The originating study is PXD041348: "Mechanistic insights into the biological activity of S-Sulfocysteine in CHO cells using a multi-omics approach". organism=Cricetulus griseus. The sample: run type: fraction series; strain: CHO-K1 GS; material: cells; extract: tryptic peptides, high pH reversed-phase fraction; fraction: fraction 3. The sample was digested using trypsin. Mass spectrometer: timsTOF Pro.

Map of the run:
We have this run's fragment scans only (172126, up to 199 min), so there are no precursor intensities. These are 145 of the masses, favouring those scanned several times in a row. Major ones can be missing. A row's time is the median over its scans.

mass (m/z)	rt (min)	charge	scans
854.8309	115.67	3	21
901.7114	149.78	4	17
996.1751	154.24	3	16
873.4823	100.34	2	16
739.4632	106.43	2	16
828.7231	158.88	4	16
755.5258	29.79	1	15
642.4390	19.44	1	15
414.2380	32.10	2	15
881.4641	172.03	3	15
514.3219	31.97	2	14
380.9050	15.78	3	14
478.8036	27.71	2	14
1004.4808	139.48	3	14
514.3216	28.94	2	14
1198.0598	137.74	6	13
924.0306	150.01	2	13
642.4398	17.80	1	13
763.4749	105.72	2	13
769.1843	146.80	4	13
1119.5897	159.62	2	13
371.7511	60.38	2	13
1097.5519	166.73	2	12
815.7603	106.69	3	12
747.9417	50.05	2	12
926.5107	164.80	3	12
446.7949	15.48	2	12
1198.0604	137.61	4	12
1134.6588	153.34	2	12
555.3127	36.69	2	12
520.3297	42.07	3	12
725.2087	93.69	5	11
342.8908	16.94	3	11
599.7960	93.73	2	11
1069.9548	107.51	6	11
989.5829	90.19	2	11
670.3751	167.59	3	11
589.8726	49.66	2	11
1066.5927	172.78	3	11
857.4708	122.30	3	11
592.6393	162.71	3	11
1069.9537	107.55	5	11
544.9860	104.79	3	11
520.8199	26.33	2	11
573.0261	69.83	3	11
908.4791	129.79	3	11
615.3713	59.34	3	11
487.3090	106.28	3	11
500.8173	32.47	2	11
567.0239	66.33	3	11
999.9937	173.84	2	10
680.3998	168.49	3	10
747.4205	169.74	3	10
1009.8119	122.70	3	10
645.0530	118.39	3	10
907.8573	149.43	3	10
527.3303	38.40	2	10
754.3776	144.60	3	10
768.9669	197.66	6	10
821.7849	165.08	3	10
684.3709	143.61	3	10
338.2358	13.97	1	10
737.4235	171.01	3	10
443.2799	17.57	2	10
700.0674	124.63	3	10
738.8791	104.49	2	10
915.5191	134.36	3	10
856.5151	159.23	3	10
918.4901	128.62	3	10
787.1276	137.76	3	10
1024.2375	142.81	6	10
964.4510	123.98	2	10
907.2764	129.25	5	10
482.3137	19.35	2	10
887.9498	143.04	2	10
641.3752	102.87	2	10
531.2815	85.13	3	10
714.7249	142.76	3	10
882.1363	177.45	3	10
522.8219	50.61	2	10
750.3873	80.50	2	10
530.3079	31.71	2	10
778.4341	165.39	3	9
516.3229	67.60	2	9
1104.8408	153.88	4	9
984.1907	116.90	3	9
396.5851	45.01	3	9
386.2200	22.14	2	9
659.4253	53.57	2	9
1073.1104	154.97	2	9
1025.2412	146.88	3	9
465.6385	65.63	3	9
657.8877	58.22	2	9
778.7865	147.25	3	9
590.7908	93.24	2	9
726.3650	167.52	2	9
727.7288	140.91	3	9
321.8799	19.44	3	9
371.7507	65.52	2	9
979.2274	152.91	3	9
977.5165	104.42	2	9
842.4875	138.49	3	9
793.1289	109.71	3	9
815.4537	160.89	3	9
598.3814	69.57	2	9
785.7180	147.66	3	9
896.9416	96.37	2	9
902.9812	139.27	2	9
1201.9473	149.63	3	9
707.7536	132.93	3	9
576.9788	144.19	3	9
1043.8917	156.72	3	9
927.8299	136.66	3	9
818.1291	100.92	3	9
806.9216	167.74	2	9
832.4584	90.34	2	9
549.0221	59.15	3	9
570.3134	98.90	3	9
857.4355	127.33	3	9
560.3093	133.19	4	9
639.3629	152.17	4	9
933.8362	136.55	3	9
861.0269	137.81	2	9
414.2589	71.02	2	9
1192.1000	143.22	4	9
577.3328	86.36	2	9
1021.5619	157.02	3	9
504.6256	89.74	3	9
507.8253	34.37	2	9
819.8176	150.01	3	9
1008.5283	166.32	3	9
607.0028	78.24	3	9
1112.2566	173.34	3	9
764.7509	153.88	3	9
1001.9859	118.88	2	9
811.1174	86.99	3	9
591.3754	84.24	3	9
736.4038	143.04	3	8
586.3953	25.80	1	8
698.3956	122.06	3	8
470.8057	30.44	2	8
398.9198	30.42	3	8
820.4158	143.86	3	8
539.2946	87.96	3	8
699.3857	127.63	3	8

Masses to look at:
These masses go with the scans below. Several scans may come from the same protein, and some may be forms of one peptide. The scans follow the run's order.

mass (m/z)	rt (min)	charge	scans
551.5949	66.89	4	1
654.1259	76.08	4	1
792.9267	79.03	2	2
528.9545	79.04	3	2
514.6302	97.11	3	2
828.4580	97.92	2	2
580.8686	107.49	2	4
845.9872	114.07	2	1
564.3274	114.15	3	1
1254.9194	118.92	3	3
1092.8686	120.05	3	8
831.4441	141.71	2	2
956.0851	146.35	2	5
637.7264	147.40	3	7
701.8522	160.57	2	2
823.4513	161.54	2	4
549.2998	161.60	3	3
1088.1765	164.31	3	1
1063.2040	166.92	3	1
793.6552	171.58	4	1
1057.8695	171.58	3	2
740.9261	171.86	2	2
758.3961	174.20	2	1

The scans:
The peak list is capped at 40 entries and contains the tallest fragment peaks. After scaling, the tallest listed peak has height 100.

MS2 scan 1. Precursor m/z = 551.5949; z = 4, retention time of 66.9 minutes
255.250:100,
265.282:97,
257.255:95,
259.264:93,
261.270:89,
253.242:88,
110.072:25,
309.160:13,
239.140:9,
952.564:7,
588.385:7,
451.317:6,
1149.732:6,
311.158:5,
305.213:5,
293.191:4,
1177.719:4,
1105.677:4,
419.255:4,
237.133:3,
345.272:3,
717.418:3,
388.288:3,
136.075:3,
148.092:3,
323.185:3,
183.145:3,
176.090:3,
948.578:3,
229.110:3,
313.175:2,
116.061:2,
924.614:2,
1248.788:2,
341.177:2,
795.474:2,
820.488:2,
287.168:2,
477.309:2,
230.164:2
Assigned peaks:
451.317	y1
717.418	y3
419.255	b1
1177.719	b6
924.614	a3
110.072	immonium H
305.213	intact tag
Proposed sequence: (+304.21)-NTK(+304.21)PGAVPIEHK(+304.21)
Posterior probability: 90%

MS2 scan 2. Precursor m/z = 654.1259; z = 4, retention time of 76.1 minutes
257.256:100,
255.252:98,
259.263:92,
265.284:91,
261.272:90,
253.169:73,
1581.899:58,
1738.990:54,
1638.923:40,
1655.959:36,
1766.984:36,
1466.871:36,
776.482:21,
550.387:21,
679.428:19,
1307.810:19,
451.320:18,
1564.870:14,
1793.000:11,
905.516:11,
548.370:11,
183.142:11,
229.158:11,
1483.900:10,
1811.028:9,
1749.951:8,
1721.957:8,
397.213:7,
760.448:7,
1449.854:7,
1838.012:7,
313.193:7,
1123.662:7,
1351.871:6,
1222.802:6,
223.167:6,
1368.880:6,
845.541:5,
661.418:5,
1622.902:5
Assigned peaks:
451.320	y1
550.387	y2
679.428	y3
776.482	y4
1466.871	b10
1581.899	b11
1638.923	b12
1766.984	b13
1838.012	b14
661.418	y3-H2O
1449.854	b10-NH3
1564.870	b11-NH3
1749.951	b13-NH3
1738.990	a13
Proposed sequence: (+304.21)-RPLRPQVVTDDGQAPEVK(+304.21)
Posterior probability: 99%

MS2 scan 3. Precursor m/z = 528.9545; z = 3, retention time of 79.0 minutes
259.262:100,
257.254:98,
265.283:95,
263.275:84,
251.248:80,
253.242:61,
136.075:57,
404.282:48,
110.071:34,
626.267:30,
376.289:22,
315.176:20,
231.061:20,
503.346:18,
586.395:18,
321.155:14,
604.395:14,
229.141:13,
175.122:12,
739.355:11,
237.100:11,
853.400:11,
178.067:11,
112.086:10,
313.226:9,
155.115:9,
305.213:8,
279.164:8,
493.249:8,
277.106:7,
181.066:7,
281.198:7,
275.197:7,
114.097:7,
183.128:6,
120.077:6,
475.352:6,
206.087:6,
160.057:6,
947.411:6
Assigned peaks:
175.122	y1
626.267	y4
739.355	y5
853.400	y6
404.282	b1
503.346	b2
604.395	b3
321.155	y2-NH3
586.395	b3-H2O
376.289	a1
475.352	a2
112.086	immonium R-NH3
136.075	immonium Y
305.213	intact tag
Proposed sequence: (+304.21)-VVTQNIC(+57.02)QYR
Posterior probability: 99%

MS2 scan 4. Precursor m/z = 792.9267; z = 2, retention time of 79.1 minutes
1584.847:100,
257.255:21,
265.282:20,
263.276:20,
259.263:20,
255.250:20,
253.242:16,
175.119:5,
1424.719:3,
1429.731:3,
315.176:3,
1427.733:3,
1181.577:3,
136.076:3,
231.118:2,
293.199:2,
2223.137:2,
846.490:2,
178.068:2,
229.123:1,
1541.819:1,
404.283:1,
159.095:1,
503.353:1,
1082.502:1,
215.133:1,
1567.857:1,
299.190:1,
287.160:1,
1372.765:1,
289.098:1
The same neutral mass as scan 3, at another charge and at about the same time. Recurring here: that scan's b1, b2 and y1.
Assigned peaks:
175.119	y1
1082.502	y8
1181.577	y9
404.283	b1
503.353	b2
846.490	b5
1584.847	prec
136.076	immonium Y
Proposed sequence: (+304.21)-VVTQNIC(+57.02)QYR
Posterior probability: 90%

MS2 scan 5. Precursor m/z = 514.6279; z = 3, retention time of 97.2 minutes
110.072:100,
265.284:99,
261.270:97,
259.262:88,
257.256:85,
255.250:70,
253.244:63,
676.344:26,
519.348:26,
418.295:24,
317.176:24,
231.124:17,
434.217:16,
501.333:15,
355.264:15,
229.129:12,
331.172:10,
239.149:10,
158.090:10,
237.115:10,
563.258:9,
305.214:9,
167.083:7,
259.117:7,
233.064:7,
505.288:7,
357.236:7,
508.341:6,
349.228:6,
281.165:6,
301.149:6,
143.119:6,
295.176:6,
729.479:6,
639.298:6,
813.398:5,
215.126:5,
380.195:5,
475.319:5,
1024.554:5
Assigned peaks:
434.217	y3
563.258	y4
676.344	y5
813.398	y6
418.295	b1
519.348	b2
729.479	b4
158.090	y1-NH3
501.333	b2-H2O
110.072	immonium H
305.214	intact tag
Proposed sequence: (+304.21)-LTPLHLEMQR
Posterior probability: 99%

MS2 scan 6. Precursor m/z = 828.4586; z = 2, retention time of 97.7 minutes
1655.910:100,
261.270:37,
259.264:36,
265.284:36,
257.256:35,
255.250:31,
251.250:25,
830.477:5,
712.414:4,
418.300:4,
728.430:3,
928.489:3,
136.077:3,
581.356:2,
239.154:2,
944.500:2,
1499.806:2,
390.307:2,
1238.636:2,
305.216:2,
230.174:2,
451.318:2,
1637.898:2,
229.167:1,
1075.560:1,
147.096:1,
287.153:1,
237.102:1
Assigned peaks:
451.318	y1
712.414	y4
928.489	y6
1075.560	y7
1238.636	y8
418.300	b1
581.356	b2
728.430	b3
944.500	b5
390.307	a1
1655.910	prec
136.077	immonium Y
305.216	intact tag
Proposed sequence: (+304.21)-IYFTDSSSK(+304.21)
Posterior probability: 90%

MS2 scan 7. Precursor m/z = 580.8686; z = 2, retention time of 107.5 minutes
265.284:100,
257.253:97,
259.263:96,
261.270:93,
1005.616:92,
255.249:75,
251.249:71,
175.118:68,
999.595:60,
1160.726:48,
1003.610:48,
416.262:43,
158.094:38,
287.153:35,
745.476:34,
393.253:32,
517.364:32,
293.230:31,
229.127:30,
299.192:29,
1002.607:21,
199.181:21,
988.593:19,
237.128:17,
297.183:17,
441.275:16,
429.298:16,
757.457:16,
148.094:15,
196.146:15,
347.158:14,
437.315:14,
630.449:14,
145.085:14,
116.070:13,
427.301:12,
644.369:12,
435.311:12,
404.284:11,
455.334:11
Assigned peaks:
175.118	y1
416.262	y3
644.369	y5
757.457	y6
404.284	b1
517.364	b2
630.449	b3
745.476	b4
158.094	y1-NH3
1160.726	prec
Proposed sequence: (+304.21)-VLLDQLR
Posterior probability: 95%

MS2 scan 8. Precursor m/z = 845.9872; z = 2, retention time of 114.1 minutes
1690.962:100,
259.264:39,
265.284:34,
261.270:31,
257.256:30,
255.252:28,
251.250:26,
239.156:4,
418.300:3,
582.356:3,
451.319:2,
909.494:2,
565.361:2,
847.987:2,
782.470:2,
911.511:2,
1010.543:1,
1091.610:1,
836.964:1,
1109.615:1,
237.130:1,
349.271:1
Assigned peaks:
451.319	y1
582.356	y2
782.470	y4
911.511	y5
418.300	b1
565.361	b2
909.494	b5
1010.543	b6
1109.615	b7
1091.610	b7-H2O
1690.962	prec
Proposed sequence: (+304.21)-LFSQETVMK(+304.21)
Posterior probability: 90%

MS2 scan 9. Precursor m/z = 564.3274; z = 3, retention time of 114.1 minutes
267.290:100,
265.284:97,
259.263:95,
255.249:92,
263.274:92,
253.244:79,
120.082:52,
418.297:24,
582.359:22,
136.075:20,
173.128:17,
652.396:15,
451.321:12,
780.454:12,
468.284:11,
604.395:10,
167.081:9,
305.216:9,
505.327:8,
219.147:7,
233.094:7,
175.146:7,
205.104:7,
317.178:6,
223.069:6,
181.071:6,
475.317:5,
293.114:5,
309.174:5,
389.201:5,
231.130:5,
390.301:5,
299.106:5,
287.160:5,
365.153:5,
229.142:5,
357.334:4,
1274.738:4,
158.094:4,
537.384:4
The same neutral mass as scan 8, at another charge and at about the same time. Recurring here: that scan's b1, y1 and y2.
Assigned peaks:
451.321	y1
582.359	y2
418.297	b1
652.396	b3
780.454	b4
390.301	a1
120.082	immonium F
305.216	intact tag
Proposed sequence: (+304.21)-LFSQETVMK(+304.21)
Posterior probability: 98%

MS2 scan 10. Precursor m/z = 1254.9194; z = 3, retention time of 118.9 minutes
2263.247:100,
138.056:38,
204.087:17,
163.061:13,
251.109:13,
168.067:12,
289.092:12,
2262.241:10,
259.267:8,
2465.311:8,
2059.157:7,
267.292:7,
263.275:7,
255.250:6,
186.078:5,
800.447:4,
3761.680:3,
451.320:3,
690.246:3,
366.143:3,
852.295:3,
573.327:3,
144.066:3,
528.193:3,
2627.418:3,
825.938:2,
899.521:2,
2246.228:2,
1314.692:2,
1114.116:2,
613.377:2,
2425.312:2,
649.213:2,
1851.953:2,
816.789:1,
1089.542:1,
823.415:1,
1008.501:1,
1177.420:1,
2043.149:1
Assigned peaks:
451.320	y1
800.447	y4
899.521	y5
573.327	y7^2
138.056	oxonium HexNAc fragment
144.066	oxonium HexNAc fragment
168.067	oxonium HexNAc-2H2O
186.078	oxonium HexNAc-H2O
204.087	oxonium HexNAc
366.143	oxonium HexHexNAc
528.193	oxonium Hex2HexNAc
1314.692	Y3^2
2263.247	Y1
Proposed sequence: (+304.21)-AGPN(+1702.58)GTLFVVDAYK(+304.21)
Posterior probability: 90%

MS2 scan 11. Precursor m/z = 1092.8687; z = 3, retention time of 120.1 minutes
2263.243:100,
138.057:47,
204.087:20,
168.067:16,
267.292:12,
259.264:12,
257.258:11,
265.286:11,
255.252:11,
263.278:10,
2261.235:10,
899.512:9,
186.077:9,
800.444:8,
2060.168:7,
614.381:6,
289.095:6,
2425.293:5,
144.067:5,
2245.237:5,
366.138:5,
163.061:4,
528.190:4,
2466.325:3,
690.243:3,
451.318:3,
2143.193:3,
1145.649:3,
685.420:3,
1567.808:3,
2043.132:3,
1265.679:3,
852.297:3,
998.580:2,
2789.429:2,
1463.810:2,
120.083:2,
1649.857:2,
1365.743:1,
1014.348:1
Assigned peaks:
451.318	y1
614.381	y2
685.420	y3
800.444	y4
899.512	y5
998.580	y6
1145.649	y7
138.057	oxonium HexNAc fragment
144.067	oxonium HexNAc fragment
168.067	oxonium HexNAc-2H2O
186.077	oxonium HexNAc-H2O
204.087	oxonium HexNAc
366.138	oxonium HexHexNAc
528.190	oxonium Hex2HexNAc
2060.168	Y0
2263.243	Y1
2466.325	Y2
Proposed sequence: (+304.21)-AGPN(+1216.42)GTLFVVDAYK(+304.21)
Posterior probability: 90%

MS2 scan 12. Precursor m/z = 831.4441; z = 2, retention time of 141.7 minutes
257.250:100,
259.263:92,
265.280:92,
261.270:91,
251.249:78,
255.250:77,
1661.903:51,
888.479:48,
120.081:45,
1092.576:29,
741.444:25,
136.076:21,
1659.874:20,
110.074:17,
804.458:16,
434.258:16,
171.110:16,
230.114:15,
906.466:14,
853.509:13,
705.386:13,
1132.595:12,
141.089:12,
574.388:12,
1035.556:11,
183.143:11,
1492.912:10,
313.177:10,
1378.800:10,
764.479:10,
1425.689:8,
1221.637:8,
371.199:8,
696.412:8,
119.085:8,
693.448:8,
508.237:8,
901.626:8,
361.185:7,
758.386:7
Assigned peaks:
230.114	y2
434.258	b1
741.444	b4
888.479	b5
1035.556	b6
1092.576	b7
1661.903	prec
120.081	immonium F
Proposed sequence: (+304.21)-EPPLM(+15.99)FGVLQPN
Posterior probability: 98%

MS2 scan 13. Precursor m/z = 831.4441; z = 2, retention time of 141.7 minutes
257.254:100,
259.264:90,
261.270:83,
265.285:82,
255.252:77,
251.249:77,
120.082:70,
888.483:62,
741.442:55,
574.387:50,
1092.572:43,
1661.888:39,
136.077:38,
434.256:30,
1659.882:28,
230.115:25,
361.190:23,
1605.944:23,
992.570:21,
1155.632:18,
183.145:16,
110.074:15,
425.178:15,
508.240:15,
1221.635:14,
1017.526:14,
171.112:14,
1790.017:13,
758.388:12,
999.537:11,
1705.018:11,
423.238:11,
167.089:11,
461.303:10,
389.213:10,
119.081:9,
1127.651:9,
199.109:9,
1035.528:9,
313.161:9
Assigned peaks:
230.115	y2
434.256	b1
741.442	b4
888.483	b5
1092.572	b7
1017.526	b6-H2O
1661.888	prec
120.082	immonium F
Proposed sequence: (+304.21)-EPPLM(+15.99)FGVLQPN
Posterior probability: 45%
Other candidates: something unlisted, probability 55%

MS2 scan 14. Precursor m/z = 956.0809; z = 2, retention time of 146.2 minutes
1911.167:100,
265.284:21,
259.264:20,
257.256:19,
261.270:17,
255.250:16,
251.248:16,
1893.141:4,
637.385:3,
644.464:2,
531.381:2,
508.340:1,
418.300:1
Assigned peaks:
508.340	y2
637.385	y3
418.300	b1
531.381	b2
644.464	b3
1911.167	prec
Proposed sequence: (+304.21)-LLLSSETLIEGK(+304.21)
Posterior probability: 90%

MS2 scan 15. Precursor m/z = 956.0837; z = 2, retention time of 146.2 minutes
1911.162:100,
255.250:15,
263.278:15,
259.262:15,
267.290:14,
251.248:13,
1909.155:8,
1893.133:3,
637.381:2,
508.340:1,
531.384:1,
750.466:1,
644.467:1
The same precursor as scan 14 and at about the same time. The peaks in common include that scan's b2, b3, y2 and y3.
Assigned peaks:
508.340	y2
637.381	y3
750.466	y4
531.384	b2
644.467	b3
1911.162	prec
Proposed sequence: (+304.21)-LLLSSETLIEGK(+304.21)
Posterior probability: 90%

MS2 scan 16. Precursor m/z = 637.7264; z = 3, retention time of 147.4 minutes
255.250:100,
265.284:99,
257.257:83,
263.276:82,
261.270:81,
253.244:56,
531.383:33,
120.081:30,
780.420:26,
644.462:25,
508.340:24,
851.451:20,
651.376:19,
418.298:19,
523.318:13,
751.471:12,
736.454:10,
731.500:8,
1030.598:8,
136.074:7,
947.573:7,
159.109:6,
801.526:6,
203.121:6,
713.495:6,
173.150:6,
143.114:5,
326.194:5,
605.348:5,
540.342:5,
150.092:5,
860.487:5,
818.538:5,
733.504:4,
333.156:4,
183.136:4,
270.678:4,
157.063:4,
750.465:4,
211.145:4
The same neutral mass as scan 15, in a different charge state. The peaks in common include that scan's b2, b3, y2 and y4.
Assigned peaks:
508.340	y2
750.465	y4
418.298	b1
531.383	b2
644.462	b3
731.500	b4
818.538	b5
947.573	b6
713.495	b4-H2O
1030.598	b7-H2O
Proposed sequence: (+304.21)-LLLSSETLIEGK(+304.21)
Posterior probability: 99%

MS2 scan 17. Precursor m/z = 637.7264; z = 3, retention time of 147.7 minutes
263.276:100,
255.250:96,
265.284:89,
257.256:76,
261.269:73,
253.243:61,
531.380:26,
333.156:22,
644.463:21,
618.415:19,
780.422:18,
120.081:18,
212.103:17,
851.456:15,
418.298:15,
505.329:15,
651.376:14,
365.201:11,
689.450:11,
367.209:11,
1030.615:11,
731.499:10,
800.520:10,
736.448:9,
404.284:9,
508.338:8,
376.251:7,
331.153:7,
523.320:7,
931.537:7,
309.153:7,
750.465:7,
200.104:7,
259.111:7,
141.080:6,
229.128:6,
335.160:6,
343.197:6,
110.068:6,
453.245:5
Same precursor as scan 16 and at about the same time. Shared peaks include scan 16's b1, b2, b3, b4, y2 and y4.
Assigned peaks:
508.338	y2
750.465	y4
418.298	b1
531.380	b2
644.463	b3
731.499	b4
800.520	b5-H2O
1030.615	b7-H2O
Proposed sequence: (+304.21)-LLLSSETLIEGK(+304.21)
Posterior probability: 90%

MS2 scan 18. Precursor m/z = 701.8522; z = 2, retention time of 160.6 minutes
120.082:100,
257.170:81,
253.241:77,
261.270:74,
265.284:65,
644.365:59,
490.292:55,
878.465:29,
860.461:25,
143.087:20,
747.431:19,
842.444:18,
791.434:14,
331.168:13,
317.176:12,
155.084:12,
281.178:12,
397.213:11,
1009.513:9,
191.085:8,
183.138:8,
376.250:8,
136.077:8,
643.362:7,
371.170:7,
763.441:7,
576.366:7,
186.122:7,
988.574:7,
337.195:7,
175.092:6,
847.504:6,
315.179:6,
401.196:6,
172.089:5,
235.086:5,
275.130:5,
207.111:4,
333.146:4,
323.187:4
Assigned peaks:
376.250	b1
490.292	b2
644.365	b4
791.434	b5
878.465	b6
1009.513	b7
860.461	b6-H2O
763.441	a5
120.082	immonium F
Proposed sequence: (+304.21)-ANPGFSMLDF
Posterior probability: 99%

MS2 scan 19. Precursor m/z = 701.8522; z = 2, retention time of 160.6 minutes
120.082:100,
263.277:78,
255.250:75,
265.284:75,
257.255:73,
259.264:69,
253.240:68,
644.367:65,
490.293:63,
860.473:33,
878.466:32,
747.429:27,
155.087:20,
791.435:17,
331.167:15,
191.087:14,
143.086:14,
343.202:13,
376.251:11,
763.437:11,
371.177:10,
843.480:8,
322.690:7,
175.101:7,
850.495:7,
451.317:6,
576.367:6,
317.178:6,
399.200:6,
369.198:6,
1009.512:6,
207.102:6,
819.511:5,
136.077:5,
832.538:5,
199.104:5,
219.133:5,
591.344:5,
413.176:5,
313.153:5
The same precursor as scan 18 and at about the same time. The peaks in common include scan 18's b1, b2, b4, b5, b6 and b7.
Assigned peaks:
376.251	b1
490.293	b2
644.367	b4
791.435	b5
878.466	b6
1009.512	b7
763.437	a5
120.082	immonium F
Proposed sequence: (+304.21)-ANPGFSMLDF
Posterior probability: 99%

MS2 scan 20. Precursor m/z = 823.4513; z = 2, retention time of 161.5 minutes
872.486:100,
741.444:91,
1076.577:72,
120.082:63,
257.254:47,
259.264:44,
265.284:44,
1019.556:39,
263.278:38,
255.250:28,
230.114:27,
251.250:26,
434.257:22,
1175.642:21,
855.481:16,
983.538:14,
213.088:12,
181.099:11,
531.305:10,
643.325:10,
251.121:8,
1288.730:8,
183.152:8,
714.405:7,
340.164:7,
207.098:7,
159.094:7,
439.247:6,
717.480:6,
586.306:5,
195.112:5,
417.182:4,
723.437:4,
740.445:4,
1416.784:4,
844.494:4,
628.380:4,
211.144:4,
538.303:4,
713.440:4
Compared with scan 12, the neutral mass is about 15.99 Da lighter. Recurring here: that scan's b1, b4 and y2. Shifted by that mass: that scan's b5 to 872.486, b6 to 1019.556, b7 to 1076.577.
Assigned peaks:
230.114	y2
434.257	b1
531.305	b2
741.444	b4
872.486	b5
1019.556	b6
1076.577	b7
1175.642	b8
1288.730	b9
1416.784	b10
213.088	y2-NH3
340.164	y3-H2O
723.437	b4-H2O
844.494	a5
195.112	int PP
211.144	int PL
586.306	int PPLMF
643.325	int PPLMFG
120.082	immonium F
Proposed sequence: (+304.21)-EPPLMFGVLQPN
Posterior probability: 99%

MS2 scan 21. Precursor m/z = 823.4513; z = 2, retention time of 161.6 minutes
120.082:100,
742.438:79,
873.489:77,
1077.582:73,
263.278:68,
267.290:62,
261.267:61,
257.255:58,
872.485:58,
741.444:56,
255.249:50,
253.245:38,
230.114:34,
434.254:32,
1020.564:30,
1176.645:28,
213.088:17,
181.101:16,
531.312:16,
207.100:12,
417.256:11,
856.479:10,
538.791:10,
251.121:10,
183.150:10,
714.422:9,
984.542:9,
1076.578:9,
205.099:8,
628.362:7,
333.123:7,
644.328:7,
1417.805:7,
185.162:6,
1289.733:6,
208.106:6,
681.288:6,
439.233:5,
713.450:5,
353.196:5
The same precursor as scan 20 and at about the same time. The peaks in common include that scan's b1, b2, b4, b5, b7 and y2.
Assigned peaks:
230.114	y2
434.254	b1
531.312	b2
628.362	b3
741.444	b4
872.485	b5
1076.578	b7
213.088	y2-NH3
713.450	a4
120.082	immonium F
Proposed sequence: (+304.21)-EPPLMFGVLQPN
Posterior probability: 99%

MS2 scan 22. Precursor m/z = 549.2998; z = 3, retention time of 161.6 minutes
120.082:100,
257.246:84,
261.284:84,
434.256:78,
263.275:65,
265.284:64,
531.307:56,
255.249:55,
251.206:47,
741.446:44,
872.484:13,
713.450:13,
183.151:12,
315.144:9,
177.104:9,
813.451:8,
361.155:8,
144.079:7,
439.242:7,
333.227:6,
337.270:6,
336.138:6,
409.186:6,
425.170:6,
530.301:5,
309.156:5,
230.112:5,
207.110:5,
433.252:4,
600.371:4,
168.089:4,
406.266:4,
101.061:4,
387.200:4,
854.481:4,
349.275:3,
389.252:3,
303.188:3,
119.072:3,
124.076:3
Assigned peaks:
230.112	y2
434.256	b1
531.307	b2
741.446	b4
872.484	b5
854.481	b5-H2O
406.266	a1
600.371	a3
713.450	a4
336.138	int MFG
120.082	immonium F
Proposed sequence: (+304.21)-EPPLMFGVLQPN
Posterior probability: 45%
Other candidates: something unlisted, probability 55%

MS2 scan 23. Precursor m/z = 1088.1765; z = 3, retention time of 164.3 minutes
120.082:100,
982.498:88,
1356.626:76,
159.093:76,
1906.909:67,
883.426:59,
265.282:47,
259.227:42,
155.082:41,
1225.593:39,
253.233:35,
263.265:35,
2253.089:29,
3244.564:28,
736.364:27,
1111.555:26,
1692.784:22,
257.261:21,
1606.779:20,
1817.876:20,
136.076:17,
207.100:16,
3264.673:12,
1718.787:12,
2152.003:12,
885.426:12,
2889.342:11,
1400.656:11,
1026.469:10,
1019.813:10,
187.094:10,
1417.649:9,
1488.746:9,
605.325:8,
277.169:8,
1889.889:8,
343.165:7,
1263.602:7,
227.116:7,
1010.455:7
Assigned peaks:
1010.455	y10
1906.909	y18
2152.003	y20
605.325	b4
736.364	b5
883.426	b6
982.498	b7
1111.555	b8
1225.593	b9
1356.626	b10
2253.089	b18
1889.889	y18-NH3
155.082	int PG
343.165	int VEN
120.082	immonium F
136.076	immonium Y
159.093	immonium W
Proposed sequence: (+304.21)-GGADMFVENMPGFPDNIRPSSSGGYWVA
Posterior probability: 90%

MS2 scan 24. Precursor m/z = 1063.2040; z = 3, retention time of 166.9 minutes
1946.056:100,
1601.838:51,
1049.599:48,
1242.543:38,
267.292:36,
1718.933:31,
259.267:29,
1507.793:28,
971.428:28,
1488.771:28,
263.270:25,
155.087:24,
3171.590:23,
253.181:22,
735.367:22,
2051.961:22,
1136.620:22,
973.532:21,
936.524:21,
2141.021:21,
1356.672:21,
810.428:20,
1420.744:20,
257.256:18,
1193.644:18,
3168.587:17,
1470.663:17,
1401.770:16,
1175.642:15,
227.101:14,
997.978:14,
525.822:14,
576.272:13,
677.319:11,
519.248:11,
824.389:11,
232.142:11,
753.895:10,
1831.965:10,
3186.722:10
Assigned peaks:
232.142	y2
519.248	y5
576.272	y6
677.319	y7
824.389	y8
971.428	y9
1242.543	y12
997.978	y19^2
2051.961	y20
936.524	b5
1049.599	b6
1136.620	b7
1193.644	b8
1718.933	b13
1946.056	b15
1175.642	b8-H2O
1488.771	b11-H2O
1601.838	b12-H2O
227.101	int PE
Proposed sequence: (+304.21)-LFENQLSGPESLVNIGDVM(+15.99)FTGTADGR
Posterior probability: 90%

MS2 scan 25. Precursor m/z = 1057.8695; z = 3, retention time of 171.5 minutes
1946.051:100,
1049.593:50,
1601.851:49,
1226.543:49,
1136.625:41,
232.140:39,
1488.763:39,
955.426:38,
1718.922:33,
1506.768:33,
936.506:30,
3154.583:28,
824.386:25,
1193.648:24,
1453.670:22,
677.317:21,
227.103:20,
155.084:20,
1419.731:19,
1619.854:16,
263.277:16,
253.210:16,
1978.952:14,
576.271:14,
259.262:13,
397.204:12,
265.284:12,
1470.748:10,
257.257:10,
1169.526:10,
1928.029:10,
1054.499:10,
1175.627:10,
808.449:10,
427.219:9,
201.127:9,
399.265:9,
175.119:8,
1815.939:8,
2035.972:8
Compared with scan 24, the neutral mass is about 16.00 Da lighter. Shared peaks include that scan's b7, b8, b13, b15, y2, y6, y7 and y8. Moved by the same mass: that scan's y9 to 955.426, y12 to 1226.543, y20 to 2035.972.
Assigned peaks:
175.119	y1
232.140	y2
576.271	y6
677.317	y7
824.386	y8
955.426	y9
1054.499	y10
1169.526	y11
1226.543	y12
1453.670	y14
1978.952	y19
2035.972	y20
808.449	b4
936.506	b5
1049.593	b6
1136.625	b7
1193.648	b8
1419.731	b10
1506.768	b11
1619.854	b12
1718.922	b13
1946.051	b15
1175.627	b8-H2O
1488.763	b11-H2O
1601.851	b12-H2O
1815.939	b14-NH3
1928.029	b15-H2O
227.103	int PE
427.219	int PESL
Proposed sequence: (+304.21)-LFENQLSGPESLVNIGDVMFTGTADGR
Posterior probability: 99%

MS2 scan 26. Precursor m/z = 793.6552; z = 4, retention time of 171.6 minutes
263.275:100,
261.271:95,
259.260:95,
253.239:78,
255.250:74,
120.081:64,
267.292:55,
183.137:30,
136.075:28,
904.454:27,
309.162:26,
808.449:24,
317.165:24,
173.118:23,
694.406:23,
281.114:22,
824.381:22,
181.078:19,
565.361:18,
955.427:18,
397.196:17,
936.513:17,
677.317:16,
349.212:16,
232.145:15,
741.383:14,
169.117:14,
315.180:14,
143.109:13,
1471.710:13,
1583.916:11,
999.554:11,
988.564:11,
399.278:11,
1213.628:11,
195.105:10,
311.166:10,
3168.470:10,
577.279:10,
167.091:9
Same neutral mass as scan 25, at another charge and at about the same time. Shared peaks include that scan's b4, b5, y2, y7, y8 and y9.
Assigned peaks:
232.145	y2
677.317	y7
824.381	y8
955.427	y9
565.361	b2
694.406	b3
808.449	b4
936.513	b5
120.081	immonium F
Proposed sequence: (+304.21)-LFENQLSGPESLVNIGDVMFTGTADGR
Posterior probability: 90%

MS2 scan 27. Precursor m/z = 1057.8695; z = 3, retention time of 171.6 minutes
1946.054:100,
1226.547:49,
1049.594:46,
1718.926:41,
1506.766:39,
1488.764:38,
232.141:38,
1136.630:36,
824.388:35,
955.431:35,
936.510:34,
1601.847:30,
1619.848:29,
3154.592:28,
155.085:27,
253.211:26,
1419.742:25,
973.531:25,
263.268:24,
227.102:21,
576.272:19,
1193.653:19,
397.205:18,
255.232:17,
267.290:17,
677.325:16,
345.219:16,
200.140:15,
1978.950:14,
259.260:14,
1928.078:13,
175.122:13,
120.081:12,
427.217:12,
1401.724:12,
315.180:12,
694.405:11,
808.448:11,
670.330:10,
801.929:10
The same precursor as scan 25 and at about the same time. Recurring here: scan 25's y1, y2, y6, y7, y8, y9, y12 and y19.
Assigned peaks:
175.122	y1
232.141	y2
576.272	y6
677.325	y7
824.388	y8
955.431	y9
1226.547	y12
670.330	y13^2
1978.950	y19
694.405	b3
808.448	b4
936.510	b5
1049.594	b6
1136.630	b7
1193.653	b8
1419.742	b10
1506.766	b11
1619.848	b12
1718.926	b13
1946.054	b15
1401.724	b10-H2O
1488.764	b11-H2O
1601.847	b12-H2O
227.102	int PE
427.217	int PESL
120.081	immonium F
Proposed sequence: (+304.21)-LFENQLSGPESLVNIGDVMFTGTADGR
Posterior probability: 99%

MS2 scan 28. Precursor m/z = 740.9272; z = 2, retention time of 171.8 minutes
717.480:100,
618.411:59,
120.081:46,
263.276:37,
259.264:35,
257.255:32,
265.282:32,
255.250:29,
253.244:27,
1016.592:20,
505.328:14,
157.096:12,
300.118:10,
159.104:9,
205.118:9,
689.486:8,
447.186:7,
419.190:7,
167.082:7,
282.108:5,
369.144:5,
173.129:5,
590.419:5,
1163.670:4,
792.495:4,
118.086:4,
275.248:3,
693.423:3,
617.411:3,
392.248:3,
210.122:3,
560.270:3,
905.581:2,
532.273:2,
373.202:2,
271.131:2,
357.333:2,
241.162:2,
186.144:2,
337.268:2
Assigned peaks:
118.086	y1
205.118	y2
392.248	b1
505.328	b2
618.411	b3
717.480	b4
1016.592	b7
1163.670	b8
590.419	a3
689.486	a4
282.108	int PSD-H2O
300.118	int PSD
447.186	int PSDF
560.270	int PSDFL
120.081	immonium F
Proposed sequence: (+304.21)-SLLVPSDFLSV
Posterior probability: 99%

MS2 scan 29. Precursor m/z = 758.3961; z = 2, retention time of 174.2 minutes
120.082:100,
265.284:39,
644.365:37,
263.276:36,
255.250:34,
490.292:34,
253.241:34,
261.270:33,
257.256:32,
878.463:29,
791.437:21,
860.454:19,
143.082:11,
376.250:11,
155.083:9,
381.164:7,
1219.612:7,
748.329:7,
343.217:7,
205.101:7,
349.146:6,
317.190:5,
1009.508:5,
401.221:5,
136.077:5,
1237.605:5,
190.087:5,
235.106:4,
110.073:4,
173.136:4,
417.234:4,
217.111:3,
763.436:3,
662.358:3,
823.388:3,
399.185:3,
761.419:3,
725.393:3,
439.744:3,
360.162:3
Against scan 18, this peptide measures about 113.09 Da heavier. Shared peaks include that scan's b1, b2, b4, b5, b6 and b7.
Assigned peaks:
376.250	b1
490.292	b2
644.365	b4
791.437	b5
878.463	b6
1009.508	b7
1237.605	b9
860.454	b6-H2O
1219.612	b9-H2O
763.436	a5
235.106	int FS
120.082	immonium F
Proposed sequence: (+304.21)-ANPGFSMLDFL
Posterior probability: 99%

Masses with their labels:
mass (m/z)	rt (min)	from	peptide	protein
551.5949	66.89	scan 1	(+304.21)-NTK(+304.21)PGAVPIEHK(+304.21)	Ccar2
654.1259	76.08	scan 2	(+304.21)-RPLRPQVVTDDGQAPEVK(+304.21)	Apmap
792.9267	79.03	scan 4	(+304.21)-VVTQNIC(+57.02)QYR	Ccar2
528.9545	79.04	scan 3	(+304.21)-VVTQNIC(+57.02)QYR	Ccar2
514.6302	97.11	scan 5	(+304.21)-LTPLHLEMQR	Ccar2
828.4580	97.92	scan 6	(+304.21)-IYFTDSSSK(+304.21)	Apmap
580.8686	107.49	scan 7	(+304.21)-VLLDQLR	Apmap
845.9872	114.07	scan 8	(+304.21)-LFSQETVMK(+304.21)	Apmap
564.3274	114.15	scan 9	(+304.21)-LFSQETVMK(+304.21)	Apmap
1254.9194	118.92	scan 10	(+304.21)-AGPN(+1702.58)GTLFVVDAYK(+304.21)	Apmap
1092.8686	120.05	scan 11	(+304.21)-AGPN(+1216.42)GTLFVVDAYK(+304.21)	Apmap
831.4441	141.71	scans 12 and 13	(+304.21)-EPPLM(+15.99)FGVLQPN	Apmap
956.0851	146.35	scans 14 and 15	(+304.21)-LLLSSETLIEGK(+304.21)	Apmap
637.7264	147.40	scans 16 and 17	(+304.21)-LLLSSETLIEGK(+304.21)	Apmap
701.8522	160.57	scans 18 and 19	(+304.21)-ANPGFSMLDF	Apmap
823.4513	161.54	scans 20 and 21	(+304.21)-EPPLMFGVLQPN	Apmap
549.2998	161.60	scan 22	(+304.21)-EPPLMFGVLQPN (only a guess)	Apmap, if the peptide is right
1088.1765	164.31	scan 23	(+304.21)-GGADMFVENMPGFPDNIRPSSSGGYWVA	Apmap
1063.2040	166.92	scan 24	(+304.21)-LFENQLSGPESLVNIGDVM(+15.99)FTGTADGR	Apmap
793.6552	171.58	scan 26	(+304.21)-LFENQLSGPESLVNIGDVMFTGTADGR	Apmap
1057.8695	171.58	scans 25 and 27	(+304.21)-LFENQLSGPESLVNIGDVMFTGTADGR	Apmap
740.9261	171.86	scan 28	(+304.21)-SLLVPSDFLSV	Ccar2
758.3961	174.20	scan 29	(+304.21)-ANPGFSMLDFL	Apmap

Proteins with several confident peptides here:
- Scans 1, 3, 4, 5 and 28: 4 peptides of Cell cycle and apoptosis regulator protein 2 isoform X2 (Ccar2, A0A9J7F066). These scans cover residues 293-303, 785-794, 826-837 and 933-942 of its 960 residues.
- Scans 2, 6, 7, 8, 9, 10, 11, 12, 14, 15, 16, 17, 18, 19, 20, 21, 23, 24, 25, 26, 27 and 29: 11 peptides of Adipocyte plasma membrane-associated protein (Apmap, G3H6Z8). These scans cover residues 11-28, 73-84, 93-119, 156-169, 183-194, 211-219, 250-256, 291-318, 324-334 and 347-355 of its 415 residues. Scans 13 and 22 may belong here too.